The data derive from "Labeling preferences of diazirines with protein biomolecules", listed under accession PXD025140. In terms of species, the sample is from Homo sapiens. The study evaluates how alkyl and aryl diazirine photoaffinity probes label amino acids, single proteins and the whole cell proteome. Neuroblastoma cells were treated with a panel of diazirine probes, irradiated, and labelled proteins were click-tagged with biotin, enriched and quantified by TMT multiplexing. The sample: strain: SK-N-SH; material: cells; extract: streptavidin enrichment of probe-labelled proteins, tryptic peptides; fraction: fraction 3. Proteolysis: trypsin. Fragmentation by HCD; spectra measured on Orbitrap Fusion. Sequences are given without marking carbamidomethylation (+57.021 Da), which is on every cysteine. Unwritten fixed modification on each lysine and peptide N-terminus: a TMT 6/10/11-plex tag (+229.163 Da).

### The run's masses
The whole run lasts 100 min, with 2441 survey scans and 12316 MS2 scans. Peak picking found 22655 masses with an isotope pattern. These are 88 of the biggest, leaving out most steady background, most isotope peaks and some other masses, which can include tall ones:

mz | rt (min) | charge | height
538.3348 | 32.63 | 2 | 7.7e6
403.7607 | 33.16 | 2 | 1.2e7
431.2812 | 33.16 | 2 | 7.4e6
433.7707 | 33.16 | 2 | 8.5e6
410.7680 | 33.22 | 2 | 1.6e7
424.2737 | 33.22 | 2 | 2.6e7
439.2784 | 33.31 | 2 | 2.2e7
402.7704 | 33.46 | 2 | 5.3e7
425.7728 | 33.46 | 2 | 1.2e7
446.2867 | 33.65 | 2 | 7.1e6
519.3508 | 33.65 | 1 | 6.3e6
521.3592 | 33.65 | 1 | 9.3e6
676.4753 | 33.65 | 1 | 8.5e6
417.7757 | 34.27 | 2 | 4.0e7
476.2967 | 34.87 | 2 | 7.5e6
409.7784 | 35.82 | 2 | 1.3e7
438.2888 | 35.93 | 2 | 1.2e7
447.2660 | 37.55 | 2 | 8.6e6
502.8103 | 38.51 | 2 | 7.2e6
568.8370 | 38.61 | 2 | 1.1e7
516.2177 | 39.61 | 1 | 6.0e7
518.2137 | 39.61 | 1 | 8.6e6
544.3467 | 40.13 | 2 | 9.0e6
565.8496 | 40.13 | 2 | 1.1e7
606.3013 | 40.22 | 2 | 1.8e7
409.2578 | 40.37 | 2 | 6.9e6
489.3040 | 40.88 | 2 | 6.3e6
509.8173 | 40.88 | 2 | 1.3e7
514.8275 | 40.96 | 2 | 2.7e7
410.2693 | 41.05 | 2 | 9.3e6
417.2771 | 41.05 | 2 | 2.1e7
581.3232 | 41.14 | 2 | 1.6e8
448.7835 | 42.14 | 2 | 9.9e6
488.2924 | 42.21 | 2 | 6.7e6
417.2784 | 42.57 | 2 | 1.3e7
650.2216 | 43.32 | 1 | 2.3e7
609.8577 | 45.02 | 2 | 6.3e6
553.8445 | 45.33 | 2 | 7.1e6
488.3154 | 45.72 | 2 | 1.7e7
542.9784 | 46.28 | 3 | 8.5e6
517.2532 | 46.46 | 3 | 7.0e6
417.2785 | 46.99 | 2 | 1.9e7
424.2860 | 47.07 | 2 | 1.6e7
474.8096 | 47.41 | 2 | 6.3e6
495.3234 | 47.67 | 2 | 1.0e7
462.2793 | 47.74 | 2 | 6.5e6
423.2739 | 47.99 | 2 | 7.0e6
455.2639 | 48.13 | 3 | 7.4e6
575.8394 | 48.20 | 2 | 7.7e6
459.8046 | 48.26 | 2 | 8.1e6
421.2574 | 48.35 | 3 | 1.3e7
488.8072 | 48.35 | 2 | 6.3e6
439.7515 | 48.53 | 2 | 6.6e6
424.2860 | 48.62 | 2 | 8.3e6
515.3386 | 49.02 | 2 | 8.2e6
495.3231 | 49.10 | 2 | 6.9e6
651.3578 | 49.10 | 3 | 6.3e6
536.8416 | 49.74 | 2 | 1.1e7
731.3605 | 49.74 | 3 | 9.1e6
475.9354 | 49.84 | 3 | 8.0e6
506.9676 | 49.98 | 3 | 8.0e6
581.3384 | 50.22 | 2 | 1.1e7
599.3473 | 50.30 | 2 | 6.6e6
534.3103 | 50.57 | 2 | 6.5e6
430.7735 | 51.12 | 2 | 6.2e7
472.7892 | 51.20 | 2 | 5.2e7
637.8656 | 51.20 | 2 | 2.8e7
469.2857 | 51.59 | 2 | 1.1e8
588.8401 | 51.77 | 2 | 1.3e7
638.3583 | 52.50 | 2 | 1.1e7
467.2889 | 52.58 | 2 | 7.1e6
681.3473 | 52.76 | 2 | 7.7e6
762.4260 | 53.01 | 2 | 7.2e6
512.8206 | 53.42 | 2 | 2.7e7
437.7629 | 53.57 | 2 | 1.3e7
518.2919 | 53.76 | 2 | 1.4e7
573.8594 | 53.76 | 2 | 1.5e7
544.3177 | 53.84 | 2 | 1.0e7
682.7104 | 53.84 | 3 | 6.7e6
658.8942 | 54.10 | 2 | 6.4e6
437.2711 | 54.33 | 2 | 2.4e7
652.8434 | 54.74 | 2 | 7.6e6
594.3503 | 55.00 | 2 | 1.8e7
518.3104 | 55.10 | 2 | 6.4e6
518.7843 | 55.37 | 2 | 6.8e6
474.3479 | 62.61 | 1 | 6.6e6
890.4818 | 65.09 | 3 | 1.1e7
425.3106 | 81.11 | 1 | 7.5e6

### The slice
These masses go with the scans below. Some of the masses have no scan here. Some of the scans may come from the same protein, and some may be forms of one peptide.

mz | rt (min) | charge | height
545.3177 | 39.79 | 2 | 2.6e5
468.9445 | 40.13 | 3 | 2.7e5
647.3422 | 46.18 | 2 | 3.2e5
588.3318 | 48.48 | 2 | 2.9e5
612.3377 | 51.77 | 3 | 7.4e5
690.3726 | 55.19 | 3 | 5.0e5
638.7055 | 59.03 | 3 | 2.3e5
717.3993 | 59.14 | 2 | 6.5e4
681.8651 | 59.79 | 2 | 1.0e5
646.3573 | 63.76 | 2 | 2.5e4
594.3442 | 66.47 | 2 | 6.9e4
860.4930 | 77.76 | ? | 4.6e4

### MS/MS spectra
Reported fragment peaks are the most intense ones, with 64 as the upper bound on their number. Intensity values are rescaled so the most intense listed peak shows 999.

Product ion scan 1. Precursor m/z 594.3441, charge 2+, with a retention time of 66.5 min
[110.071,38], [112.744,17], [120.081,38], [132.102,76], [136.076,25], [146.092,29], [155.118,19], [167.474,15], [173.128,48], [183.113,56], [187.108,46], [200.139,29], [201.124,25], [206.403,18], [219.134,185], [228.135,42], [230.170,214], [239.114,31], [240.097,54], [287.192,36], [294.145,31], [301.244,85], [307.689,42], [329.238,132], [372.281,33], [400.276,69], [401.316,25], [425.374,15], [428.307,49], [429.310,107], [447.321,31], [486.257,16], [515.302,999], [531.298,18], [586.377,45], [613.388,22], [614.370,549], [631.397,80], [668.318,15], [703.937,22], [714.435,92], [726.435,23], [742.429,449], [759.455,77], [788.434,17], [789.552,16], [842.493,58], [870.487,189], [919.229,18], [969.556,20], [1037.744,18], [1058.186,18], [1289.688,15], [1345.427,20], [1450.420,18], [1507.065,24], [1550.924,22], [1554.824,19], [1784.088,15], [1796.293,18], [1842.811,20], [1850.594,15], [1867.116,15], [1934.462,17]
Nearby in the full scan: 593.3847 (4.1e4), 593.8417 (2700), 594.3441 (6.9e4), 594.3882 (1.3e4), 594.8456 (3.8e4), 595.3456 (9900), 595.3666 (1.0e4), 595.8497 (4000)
Matched peaks:
y(1)+: 132.10
VS internal: 187.11
VQ-CO internal: 200.14
y(2)-H2O+: 201.12
y(2)+: 219.13
VQ internal: 228.14
whole tag: 230.17
b(1)+: 287.19
a(2)+: 372.28
b(2)+: 400.28
b(3)+: 515.30
a(4)+: 586.38
b(4)+: 614.37
a(5)+: 714.44
b(5)+: 742.43
a(6)+: 842.49
b(6)+: 870.49
b(7)+: 969.56
Sequence: GIDVQQVSL (prob. 0.99)
From: Eukaryotic initiation factor 4A-I (EIF4A1, P60842) (or a close relative)

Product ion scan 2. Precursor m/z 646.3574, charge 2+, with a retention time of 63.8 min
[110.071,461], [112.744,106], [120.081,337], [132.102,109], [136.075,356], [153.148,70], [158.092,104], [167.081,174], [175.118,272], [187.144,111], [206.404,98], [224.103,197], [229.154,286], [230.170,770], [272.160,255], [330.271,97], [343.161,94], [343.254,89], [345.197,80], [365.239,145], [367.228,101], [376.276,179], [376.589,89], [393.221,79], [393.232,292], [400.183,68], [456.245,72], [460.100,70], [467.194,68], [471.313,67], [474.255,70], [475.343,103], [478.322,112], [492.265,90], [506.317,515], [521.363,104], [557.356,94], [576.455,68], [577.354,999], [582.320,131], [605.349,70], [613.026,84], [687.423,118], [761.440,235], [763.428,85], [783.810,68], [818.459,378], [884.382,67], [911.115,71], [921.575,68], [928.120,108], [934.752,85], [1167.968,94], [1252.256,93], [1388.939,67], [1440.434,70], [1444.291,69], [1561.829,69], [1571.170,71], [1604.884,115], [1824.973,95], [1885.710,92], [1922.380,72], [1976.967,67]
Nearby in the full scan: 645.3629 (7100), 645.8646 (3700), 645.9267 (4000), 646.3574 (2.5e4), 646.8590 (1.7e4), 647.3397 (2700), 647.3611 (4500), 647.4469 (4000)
Matched peaks:
y(1)+: 132.10
imm(Y): 136.08
whole tag: 230.17
y(3)-H2O+: 272.16
PSGT internal: 343.16
a(1)+: 365.24
b(1)+: 393.23
y(5)-H2O+: 456.25
y(5)+: 474.26
a(2)+: 478.32
b(2)+: 506.32
b(3)+: 577.35
b(5)+: 761.44
b(6)+: 818.46
Sequence: YLAPSGPSGTL (prob. 0.99)
From: Fascin (FSCN1, Q16658)

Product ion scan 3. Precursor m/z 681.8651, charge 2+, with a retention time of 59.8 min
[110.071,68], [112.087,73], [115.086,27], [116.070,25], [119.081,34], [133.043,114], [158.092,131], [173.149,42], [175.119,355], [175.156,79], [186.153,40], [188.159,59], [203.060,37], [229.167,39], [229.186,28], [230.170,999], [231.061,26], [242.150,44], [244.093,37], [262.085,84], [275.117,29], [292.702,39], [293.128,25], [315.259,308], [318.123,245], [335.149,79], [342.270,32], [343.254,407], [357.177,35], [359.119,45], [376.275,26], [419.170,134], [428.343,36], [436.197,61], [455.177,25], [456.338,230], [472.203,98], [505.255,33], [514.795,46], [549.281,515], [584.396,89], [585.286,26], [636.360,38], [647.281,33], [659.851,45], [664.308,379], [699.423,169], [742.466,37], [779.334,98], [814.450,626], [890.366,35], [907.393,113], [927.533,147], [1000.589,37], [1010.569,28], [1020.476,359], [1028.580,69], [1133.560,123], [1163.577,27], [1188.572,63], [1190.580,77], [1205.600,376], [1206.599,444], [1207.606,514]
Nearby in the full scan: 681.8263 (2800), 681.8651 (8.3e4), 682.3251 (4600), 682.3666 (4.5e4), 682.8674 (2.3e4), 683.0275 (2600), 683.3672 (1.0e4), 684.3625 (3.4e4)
Matched peaks:
imm(R-NH3): 112.09
imm(C(cam)): 133.04
y(1)-NH3+: 158.09
y(1)+: 175.12
whole tag: 230.17
DD internal: 231.06
LQ internal: 242.15
QD internal: 244.09
TC internal: 262.09
a(1)+: 315.26
y(2)-NH3+: 318.12
y(2)+: 335.15
b(1)+: 343.25
LQD internal: 357.18
QDD internal: 359.12
y(3)-NH3+: 419.17
a(2)+: 428.34
y(3)+: 436.20
b(2)+: 456.34
LQDD internal: 472.20
y(4)+: 549.28
b(3)+: 584.40
y(5)-NH3+: 647.28
y(5)+: 664.31
b(4)+: 699.42
y(6)+: 779.33
b(5)+: 814.45
y(7)-NH3+: 890.37
y(7)+: 907.39
b(6)+: 927.53
a(7)+: 1000.59
b(7)-H2O+: 1010.57
y(8)+: 1020.48
b(7)+: 1028.58
Sequence: ILQDDLTCR (prob. 0.99)
From: Prolow-density lipoprotein receptor-related protein 1 (LRP1, Q07954)

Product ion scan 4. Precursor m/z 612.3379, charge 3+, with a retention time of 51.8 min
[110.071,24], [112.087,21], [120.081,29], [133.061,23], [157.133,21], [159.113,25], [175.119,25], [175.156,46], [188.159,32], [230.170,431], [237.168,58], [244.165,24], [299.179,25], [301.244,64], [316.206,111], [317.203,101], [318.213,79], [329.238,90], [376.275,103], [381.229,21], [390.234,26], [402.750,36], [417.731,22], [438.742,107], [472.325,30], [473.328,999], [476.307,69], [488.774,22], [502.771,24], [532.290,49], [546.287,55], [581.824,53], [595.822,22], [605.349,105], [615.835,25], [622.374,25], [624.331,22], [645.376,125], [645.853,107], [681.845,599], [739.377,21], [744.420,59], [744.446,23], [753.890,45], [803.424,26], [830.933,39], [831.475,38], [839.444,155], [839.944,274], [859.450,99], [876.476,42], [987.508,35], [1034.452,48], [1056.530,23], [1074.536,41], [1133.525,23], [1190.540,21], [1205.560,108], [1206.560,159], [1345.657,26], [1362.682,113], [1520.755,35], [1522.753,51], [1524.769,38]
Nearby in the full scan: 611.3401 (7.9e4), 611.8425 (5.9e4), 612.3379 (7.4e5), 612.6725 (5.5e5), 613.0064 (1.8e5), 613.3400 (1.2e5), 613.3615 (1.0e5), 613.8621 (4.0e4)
Matched peaks:
imm(R-NH3): 112.09
imm(F): 120.08
whole tag: 230.17
y(2)++: 237.17
a(1)+: 301.24
b(1)+: 329.24
y(1)+: 376.28
b(4)++: 381.23
b(5)++: 438.74
y(2)+: 473.33
b(2)+: 476.31
b(6)++: 502.77
b(7)++: 546.29
b(8)++: 595.82
b(3)+: 605.35
y(9)++: 615.84
b(9)++: 624.33
y(4)+: 645.38
b(10)++: 681.85
b(4)-NH3+: 744.42
y(5)+: 744.45
y(11)++: 753.89
y(6)+: 831.48
b(5)-NH3+: 859.45
b(5)+: 876.48
b(6)-NH3+: 987.51
b(10)-NH3+: 1345.66
b(10)+: 1362.68
Sequence: VFERDQSVGDPK (prob. 0.99)
From: Lysosome membrane protein 2 (SCARB2, Q14108)

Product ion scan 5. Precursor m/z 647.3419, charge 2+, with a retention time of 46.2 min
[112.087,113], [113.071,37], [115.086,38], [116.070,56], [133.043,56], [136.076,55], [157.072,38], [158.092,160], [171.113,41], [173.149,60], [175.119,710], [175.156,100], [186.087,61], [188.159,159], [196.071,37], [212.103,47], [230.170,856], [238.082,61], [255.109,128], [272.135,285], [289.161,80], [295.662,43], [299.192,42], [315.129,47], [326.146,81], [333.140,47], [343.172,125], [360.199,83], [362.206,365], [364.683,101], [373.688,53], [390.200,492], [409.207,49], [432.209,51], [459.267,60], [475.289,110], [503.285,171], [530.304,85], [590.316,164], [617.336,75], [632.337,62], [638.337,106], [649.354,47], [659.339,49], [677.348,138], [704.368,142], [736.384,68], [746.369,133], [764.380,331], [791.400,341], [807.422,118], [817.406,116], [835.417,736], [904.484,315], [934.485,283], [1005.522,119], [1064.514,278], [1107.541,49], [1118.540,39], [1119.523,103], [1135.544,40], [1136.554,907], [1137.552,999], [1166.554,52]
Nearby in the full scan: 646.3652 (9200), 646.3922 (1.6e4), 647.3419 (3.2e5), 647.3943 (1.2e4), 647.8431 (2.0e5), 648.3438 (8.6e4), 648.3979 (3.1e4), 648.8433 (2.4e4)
Matched peaks:
imm(R-NH3): 112.09
imm(C(cam)): 133.04
y(1)-NH3+: 158.09
AV internal: 171.11
y(1)+: 175.12
AN internal: 186.09
whole tag: 230.17
y(2)-NH3+: 272.14
y(2)+: 289.16
SSSA internal: 333.14
y(3)-NH3+: 343.17
y(3)+: 360.20
a(1)+: 362.21
b(1)+: 390.20
y(4)+: 459.27
a(2)+: 475.29
b(2)+: 503.29
y(5)+: 530.30
b(3)+: 590.32
y(6)+: 617.34
precursor-H2O++: 638.34
a(4)+: 649.35
b(4)-H2O+: 659.34
b(4)+: 677.35
y(7)+: 704.37
a(5)+: 736.38
b(5)-H2O+: 746.37
b(5)+: 764.38
y(8)+: 791.40
a(6)+: 807.42
b(6)-H2O+: 817.41
b(6)+: 835.42
y(9)+: 904.48
b(7)+: 934.49
b(8)+: 1005.52
Sequence: CLSSSAVANR (prob. 0.99)
From: Proteinase-activated receptor 1 (F2R, P25116)

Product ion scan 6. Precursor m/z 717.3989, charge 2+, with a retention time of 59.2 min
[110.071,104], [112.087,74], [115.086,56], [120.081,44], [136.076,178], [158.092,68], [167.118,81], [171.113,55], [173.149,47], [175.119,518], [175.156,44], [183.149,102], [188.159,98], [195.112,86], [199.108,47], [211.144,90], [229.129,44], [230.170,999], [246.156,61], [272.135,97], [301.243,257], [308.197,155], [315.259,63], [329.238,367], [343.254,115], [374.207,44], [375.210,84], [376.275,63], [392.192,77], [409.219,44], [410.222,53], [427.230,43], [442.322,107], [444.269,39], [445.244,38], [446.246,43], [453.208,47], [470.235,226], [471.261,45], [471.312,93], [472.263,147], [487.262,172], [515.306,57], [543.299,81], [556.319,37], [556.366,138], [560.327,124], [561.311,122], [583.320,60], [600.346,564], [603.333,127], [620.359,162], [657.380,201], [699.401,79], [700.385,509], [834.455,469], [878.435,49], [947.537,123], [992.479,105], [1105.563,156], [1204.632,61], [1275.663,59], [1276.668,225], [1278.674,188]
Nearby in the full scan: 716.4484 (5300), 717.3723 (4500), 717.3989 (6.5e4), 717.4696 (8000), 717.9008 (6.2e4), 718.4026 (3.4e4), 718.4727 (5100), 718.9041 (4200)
Matched peaks:
imm(R-NH3): 112.09
imm(Y): 136.08
y(1)-NH3+: 158.09
PT-CO internal: 171.11
y(1)+: 175.12
LP-CO internal: 183.15
PT internal: 199.11
LP internal: 211.14
whole tag: 230.17
y(2)-NH3+: 272.14
a(1)+: 301.24
b(1)+: 329.24
b(2)+: 442.32
y(4)-NH3+: 470.24
y(4)+: 487.26
b(3)+: 556.37
y(5)-NH3+: 583.32
y(5)+: 600.35
b(5)+: 834.46
y(7)+: 878.44
b(6)+: 947.54
y(8)+: 992.48
y(9)+: 1105.56
Sequence: VINYDLPTNR (prob. 0.99)
From: Eukaryotic initiation factor 4A-I (EIF4A1, P60842) (or a close relative)

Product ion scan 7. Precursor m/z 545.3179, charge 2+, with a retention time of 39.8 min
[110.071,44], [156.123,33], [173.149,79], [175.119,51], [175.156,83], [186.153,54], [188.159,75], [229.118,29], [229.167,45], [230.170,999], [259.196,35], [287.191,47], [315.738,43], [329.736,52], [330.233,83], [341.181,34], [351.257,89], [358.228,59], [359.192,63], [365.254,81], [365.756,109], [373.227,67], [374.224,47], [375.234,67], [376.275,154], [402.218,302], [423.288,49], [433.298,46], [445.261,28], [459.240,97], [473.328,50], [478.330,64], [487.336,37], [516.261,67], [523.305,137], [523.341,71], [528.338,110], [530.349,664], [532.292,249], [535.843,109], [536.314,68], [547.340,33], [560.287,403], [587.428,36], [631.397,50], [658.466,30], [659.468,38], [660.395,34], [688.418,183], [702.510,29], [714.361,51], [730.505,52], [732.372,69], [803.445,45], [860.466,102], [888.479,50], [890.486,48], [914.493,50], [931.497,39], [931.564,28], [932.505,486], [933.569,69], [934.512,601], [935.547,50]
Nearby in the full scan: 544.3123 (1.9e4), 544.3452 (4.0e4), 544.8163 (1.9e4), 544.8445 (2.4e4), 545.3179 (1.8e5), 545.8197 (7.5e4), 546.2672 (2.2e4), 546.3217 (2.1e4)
Matched peaks:
whole tag: 230.17
a(1)+: 259.20
b(1)+: 287.19
a(2)+: 374.22
y(1)+: 376.28
b(2)+: 402.22
y(2)+: 433.30
b(3)+: 459.24
y(3)+: 530.35
a(4)+: 532.29
precursor-H2O++: 536.31
b(4)+: 560.29
y(4)+: 631.40
y(5)+: 688.42
b(6)+: 714.36
y(6)+: 803.45
Sequence: GDGTPGK (prob. 0.99)
From: Cysteine-rich motor neuron 1 protein (CRIM1, Q9NZV1)

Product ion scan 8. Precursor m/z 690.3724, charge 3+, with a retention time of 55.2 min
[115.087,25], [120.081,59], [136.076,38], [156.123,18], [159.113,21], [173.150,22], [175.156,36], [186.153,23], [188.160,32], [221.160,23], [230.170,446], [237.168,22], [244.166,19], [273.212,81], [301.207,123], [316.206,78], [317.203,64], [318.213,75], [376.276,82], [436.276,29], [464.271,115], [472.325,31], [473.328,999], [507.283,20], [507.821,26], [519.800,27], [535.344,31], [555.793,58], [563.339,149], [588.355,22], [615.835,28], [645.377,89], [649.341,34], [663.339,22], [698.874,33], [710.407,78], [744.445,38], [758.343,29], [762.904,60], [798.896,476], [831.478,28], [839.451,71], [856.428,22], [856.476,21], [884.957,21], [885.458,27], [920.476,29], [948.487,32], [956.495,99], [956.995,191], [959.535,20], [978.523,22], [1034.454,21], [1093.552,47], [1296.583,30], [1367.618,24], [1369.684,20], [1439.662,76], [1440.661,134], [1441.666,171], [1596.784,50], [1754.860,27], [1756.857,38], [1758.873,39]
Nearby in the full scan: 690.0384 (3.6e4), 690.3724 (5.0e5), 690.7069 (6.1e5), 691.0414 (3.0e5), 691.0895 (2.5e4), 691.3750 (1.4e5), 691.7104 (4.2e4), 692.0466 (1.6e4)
Against scan 4, the neutral mass is about 234.10 Da heavier. Shared peaks include scan 4's y(1)+, y(2)+, y(2)++, y(4)+, y(5)+, y(6)+ and y(9)++. Shifted by that mass, divided by the ion's charge: scan 4's b(1)+ to 563.34 (b(3)+ here), b(2)+ to 710.41 (b(4)+ here), b(3)+ to 839.45 (b(5)+ here), b(5)++ to 555.79 (b(7)++ here), b(7)++ to 663.34 (b(9)++ here).
Matched peaks:
imm(F): 120.08
imm(Y): 136.08
whole tag: 230.17
y(2)++: 237.17
a(1)+: 273.21
b(1)+: 301.21
y(1)+: 376.28
a(2)+: 436.28
b(2)+: 464.27
y(2)+: 473.33
a(3)+: 535.34
b(7)++: 555.79
b(3)+: 563.34
y(3)+: 588.36
y(9)++: 615.84
y(4)+: 645.38
b(9)++: 663.34
b(4)+: 710.41
y(5)+: 744.45
b(12)++: 798.90
y(6)+: 831.48
b(5)+: 839.45
y(13)++: 884.96
y(13)++ 13C: 885.46
y(7)+: 959.54
b(6)-NH3+: 978.52
b(7)-NH3+: 1093.55
b(12)+: 1596.78
Sequence: AYVFERDQSVGDPK (prob. 0.99)
From: Lysosome membrane protein 2 (SCARB2, Q14108)

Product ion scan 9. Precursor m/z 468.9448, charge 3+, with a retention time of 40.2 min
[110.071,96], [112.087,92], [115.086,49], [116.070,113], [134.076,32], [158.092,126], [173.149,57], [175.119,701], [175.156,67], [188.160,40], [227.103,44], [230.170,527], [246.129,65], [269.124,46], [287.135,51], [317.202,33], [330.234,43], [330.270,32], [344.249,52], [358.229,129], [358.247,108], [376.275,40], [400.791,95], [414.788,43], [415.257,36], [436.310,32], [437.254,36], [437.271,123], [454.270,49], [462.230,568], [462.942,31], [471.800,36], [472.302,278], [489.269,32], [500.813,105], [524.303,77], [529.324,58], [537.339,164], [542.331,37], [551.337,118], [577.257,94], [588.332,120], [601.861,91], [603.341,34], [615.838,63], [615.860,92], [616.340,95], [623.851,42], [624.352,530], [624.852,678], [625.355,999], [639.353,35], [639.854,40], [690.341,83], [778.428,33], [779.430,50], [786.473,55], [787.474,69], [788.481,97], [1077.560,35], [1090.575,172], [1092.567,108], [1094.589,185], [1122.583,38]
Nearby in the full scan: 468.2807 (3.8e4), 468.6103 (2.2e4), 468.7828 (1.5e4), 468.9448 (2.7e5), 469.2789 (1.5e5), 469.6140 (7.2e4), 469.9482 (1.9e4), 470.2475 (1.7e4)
Matched peaks:
imm(R-NH3): 112.09
y(1)-NH3+: 158.09
y(1)+: 175.12
whole tag: 230.17
y(2)-NH3+: 287.14
a(1)+: 330.23
b(1)+: 358.23
b(2)++: 358.25
b(3)++: 414.79
y(4)+: 462.23
precursor-H2O+++: 462.94
b(4)++: 472.30
b(5)++: 500.81
y(7)++: 524.30
b(6)-H2O++: 542.33
b(6)++: 551.34
y(5)+: 577.26
b(7)++: 615.86
y(6)+: 690.34
Sequence: QKIDGTER (prob. 0.99)
From: Prolow-density lipoprotein receptor-related protein 1 (LRP1, Q07954) (or a close relative)

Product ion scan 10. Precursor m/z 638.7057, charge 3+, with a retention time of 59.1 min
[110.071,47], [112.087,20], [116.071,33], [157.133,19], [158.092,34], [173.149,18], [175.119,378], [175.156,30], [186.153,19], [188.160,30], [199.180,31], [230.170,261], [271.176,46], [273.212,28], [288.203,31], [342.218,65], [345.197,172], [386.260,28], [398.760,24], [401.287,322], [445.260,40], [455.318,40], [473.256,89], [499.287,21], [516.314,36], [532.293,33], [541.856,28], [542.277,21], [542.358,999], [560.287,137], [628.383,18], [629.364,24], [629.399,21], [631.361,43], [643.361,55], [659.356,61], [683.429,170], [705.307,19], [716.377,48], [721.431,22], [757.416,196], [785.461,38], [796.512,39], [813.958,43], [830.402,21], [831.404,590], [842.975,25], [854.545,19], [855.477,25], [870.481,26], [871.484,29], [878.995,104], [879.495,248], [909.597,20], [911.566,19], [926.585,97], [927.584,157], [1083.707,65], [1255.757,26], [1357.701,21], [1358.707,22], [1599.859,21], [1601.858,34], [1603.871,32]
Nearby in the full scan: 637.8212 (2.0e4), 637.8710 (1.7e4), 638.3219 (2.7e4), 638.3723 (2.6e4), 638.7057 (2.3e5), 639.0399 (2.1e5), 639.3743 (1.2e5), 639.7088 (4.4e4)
Matched peaks:
imm(R-NH3): 112.09
y(1)-NH3+: 158.09
y(1)+: 175.12
whole tag: 230.17
y(2)-NH3+: 271.18
y(2)+: 288.20
b(1)+: 345.20
y(3)+: 401.29
a(2)+: 445.26
PK internal: 455.32
b(2)+: 473.26
y(4)-NH3+: 499.29
y(4)+: 516.31
a(3)+: 532.29
b(3)-H2O+: 542.28
y(7)++: 542.36
b(3)+: 560.29
y(9)++: 628.38
y(5)+: 629.40
a(4)+: 631.36
b(8)++: 643.36
b(4)+: 659.36
DPKI internal: 683.43
b(5)+: 716.38
y(11)++: 721.43
b(10)++: 757.42
y(12)++: 785.46
PKIDL internal: 796.51
b(11)++: 813.96
b(6)+: 831.40
PKIDLI internal: 909.60
y(7)+: 1083.71
y(9)+: 1255.76
Sequence: DQSVGDPKIDLIR (prob. 0.99)
From: Lysosome membrane protein 2 (SCARB2, Q14108)

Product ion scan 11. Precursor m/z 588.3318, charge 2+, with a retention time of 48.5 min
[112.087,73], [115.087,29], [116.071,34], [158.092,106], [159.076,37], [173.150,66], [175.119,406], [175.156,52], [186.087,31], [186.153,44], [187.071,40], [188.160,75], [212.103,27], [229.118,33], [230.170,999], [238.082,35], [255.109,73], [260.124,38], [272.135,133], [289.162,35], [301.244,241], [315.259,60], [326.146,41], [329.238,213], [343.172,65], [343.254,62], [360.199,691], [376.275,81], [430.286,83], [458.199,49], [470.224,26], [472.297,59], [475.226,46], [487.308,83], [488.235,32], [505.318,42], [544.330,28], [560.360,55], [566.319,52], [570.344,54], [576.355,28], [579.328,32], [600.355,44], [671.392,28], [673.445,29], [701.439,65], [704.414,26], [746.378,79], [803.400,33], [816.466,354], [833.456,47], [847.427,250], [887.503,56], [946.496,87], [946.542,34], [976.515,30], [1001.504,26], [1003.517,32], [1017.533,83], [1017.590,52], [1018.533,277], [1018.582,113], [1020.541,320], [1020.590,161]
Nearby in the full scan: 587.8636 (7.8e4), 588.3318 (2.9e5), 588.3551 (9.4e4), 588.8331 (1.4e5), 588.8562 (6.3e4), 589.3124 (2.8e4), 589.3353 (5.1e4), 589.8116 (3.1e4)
Matched peaks:
imm(R-NH3): 112.09
y(1)-NH3+: 158.09
TG internal: 159.08
y(1)+: 175.12
AN internal: 186.09
DA internal: 187.07
LD internal: 229.12
whole tag: 230.17
TGT internal: 260.12
y(2)-NH3+: 272.14
y(2)+: 289.16
a(1)+: 301.24
b(1)+: 329.24
y(3)-NH3+: 343.17
y(3)+: 360.20
b(2)+: 430.29
y(4)-NH3+: 458.20
y(4)+: 475.23
b(3)+: 487.31
b(4)-H2O+: 570.34
precursor-H2O++: 579.33
a(5)+: 673.45
b(5)+: 701.44
y(7)+: 746.38
b(6)+: 816.47
y(8)+: 847.43
b(7)+: 887.50
Sequence: VTGTLDANR (prob. 0.99)
From: Fascin (FSCN1, Q16658)

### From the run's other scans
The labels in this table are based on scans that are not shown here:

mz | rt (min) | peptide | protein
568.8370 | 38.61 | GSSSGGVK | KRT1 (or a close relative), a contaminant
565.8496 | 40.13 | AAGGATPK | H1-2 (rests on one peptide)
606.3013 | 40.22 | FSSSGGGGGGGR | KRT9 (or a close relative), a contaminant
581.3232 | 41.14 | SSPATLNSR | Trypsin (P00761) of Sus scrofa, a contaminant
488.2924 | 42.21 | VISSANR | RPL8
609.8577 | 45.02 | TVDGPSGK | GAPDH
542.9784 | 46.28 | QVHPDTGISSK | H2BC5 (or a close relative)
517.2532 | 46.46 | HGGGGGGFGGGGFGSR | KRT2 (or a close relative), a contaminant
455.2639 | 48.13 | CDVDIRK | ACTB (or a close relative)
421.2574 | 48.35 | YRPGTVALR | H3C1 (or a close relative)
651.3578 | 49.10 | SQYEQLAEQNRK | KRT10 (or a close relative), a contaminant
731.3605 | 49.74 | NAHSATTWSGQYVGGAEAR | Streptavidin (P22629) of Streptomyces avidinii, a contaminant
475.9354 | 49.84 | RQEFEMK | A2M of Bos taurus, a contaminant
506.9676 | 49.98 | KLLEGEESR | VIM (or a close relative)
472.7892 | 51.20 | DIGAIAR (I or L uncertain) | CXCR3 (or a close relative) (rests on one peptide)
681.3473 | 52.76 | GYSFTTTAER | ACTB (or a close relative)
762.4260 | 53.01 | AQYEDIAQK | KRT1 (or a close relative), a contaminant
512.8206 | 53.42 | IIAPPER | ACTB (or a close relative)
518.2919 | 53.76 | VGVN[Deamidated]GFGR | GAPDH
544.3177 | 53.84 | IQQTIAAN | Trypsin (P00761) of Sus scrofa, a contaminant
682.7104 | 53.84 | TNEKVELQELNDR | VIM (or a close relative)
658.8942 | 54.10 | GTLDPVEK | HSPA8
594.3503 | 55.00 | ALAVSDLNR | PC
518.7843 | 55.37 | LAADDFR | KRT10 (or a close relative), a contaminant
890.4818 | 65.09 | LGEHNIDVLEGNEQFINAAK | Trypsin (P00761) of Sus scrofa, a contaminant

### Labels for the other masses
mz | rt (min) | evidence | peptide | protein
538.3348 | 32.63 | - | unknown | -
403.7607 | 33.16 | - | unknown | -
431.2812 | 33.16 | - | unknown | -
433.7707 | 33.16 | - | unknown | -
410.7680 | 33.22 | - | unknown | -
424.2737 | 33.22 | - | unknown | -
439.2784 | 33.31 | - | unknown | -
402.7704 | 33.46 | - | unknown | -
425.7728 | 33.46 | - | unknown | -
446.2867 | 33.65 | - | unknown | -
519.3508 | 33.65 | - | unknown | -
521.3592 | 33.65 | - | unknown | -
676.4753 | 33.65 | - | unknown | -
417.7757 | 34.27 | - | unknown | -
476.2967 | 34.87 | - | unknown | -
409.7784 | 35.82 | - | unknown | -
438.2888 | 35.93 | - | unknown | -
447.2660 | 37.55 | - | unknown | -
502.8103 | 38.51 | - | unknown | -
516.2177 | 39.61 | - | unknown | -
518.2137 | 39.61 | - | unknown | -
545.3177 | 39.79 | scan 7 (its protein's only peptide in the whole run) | GDGTPGK | CRIM1 (rests on one peptide)
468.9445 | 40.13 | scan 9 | QKIDGTER | LRP1 (or a close relative)
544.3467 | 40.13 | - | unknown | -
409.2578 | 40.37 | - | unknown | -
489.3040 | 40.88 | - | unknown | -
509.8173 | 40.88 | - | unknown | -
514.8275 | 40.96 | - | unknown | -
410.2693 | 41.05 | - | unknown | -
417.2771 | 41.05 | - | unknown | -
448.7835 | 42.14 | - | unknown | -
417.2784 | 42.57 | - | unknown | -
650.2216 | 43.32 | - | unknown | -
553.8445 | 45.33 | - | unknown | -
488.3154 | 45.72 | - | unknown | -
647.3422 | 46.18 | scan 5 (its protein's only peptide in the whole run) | CLSSSAVANR | F2R (rests on one peptide)
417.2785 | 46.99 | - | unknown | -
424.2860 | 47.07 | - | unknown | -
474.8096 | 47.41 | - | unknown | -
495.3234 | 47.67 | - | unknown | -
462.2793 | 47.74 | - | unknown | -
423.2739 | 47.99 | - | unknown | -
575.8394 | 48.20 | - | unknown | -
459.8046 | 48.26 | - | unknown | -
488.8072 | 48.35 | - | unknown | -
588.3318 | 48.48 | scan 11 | VTGTLDANR | FSCN1
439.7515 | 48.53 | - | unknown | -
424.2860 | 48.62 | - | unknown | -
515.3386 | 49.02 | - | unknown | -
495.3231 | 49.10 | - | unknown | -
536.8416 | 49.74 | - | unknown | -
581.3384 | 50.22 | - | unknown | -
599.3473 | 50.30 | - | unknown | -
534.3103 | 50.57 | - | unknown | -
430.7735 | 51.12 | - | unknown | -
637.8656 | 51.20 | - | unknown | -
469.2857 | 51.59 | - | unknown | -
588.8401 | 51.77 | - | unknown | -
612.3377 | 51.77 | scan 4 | VFERDQSVGDPK | SCARB2
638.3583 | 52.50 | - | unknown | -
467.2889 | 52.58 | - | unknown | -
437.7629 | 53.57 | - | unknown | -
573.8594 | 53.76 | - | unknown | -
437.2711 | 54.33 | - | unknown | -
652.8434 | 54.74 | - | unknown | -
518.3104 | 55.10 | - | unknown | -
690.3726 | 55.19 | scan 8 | AYVFERDQSVGDPK | SCARB2
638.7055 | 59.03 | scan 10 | DQSVGDPKIDLIR | SCARB2
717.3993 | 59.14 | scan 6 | VINYDLPTNR | EIF4A1 (or a close relative)
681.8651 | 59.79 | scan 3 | ILQDDLTCR | LRP1
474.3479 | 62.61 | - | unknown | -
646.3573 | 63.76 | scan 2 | YLAPSGPSGTL | FSCN1
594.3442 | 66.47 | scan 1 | GIDVQQVSL | EIF4A1 (or a close relative)
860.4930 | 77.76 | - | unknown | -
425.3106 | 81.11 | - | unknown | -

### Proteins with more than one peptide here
- Scans 1 and 6: 2 peptides of Eukaryotic initiation factor 4A-I (EIF4A1, P60842). These scans cover residues 335-353 of its 406 residues. Each could also come from a close relative.
- Scans 2 and 11: 2 peptides of Fascin (FSCN1, Q16658). These scans cover residues 230-240 and 400-408 of its 493 residues.
- Scans 3 and 9: 2 peptides of Prolow-density lipoprotein receptor-related protein 1 (LRP1, Q07954). These scans cover residues 586-593 and 2510-2518 of its 4544 residues. 1 of the peptides could also come from a close relative.
- Scans 4, 8 and 10: 3 peptides of Lysosome membrane protein 2 (SCARB2, Q14108). These scans cover residues 116-134 of its 478 residues.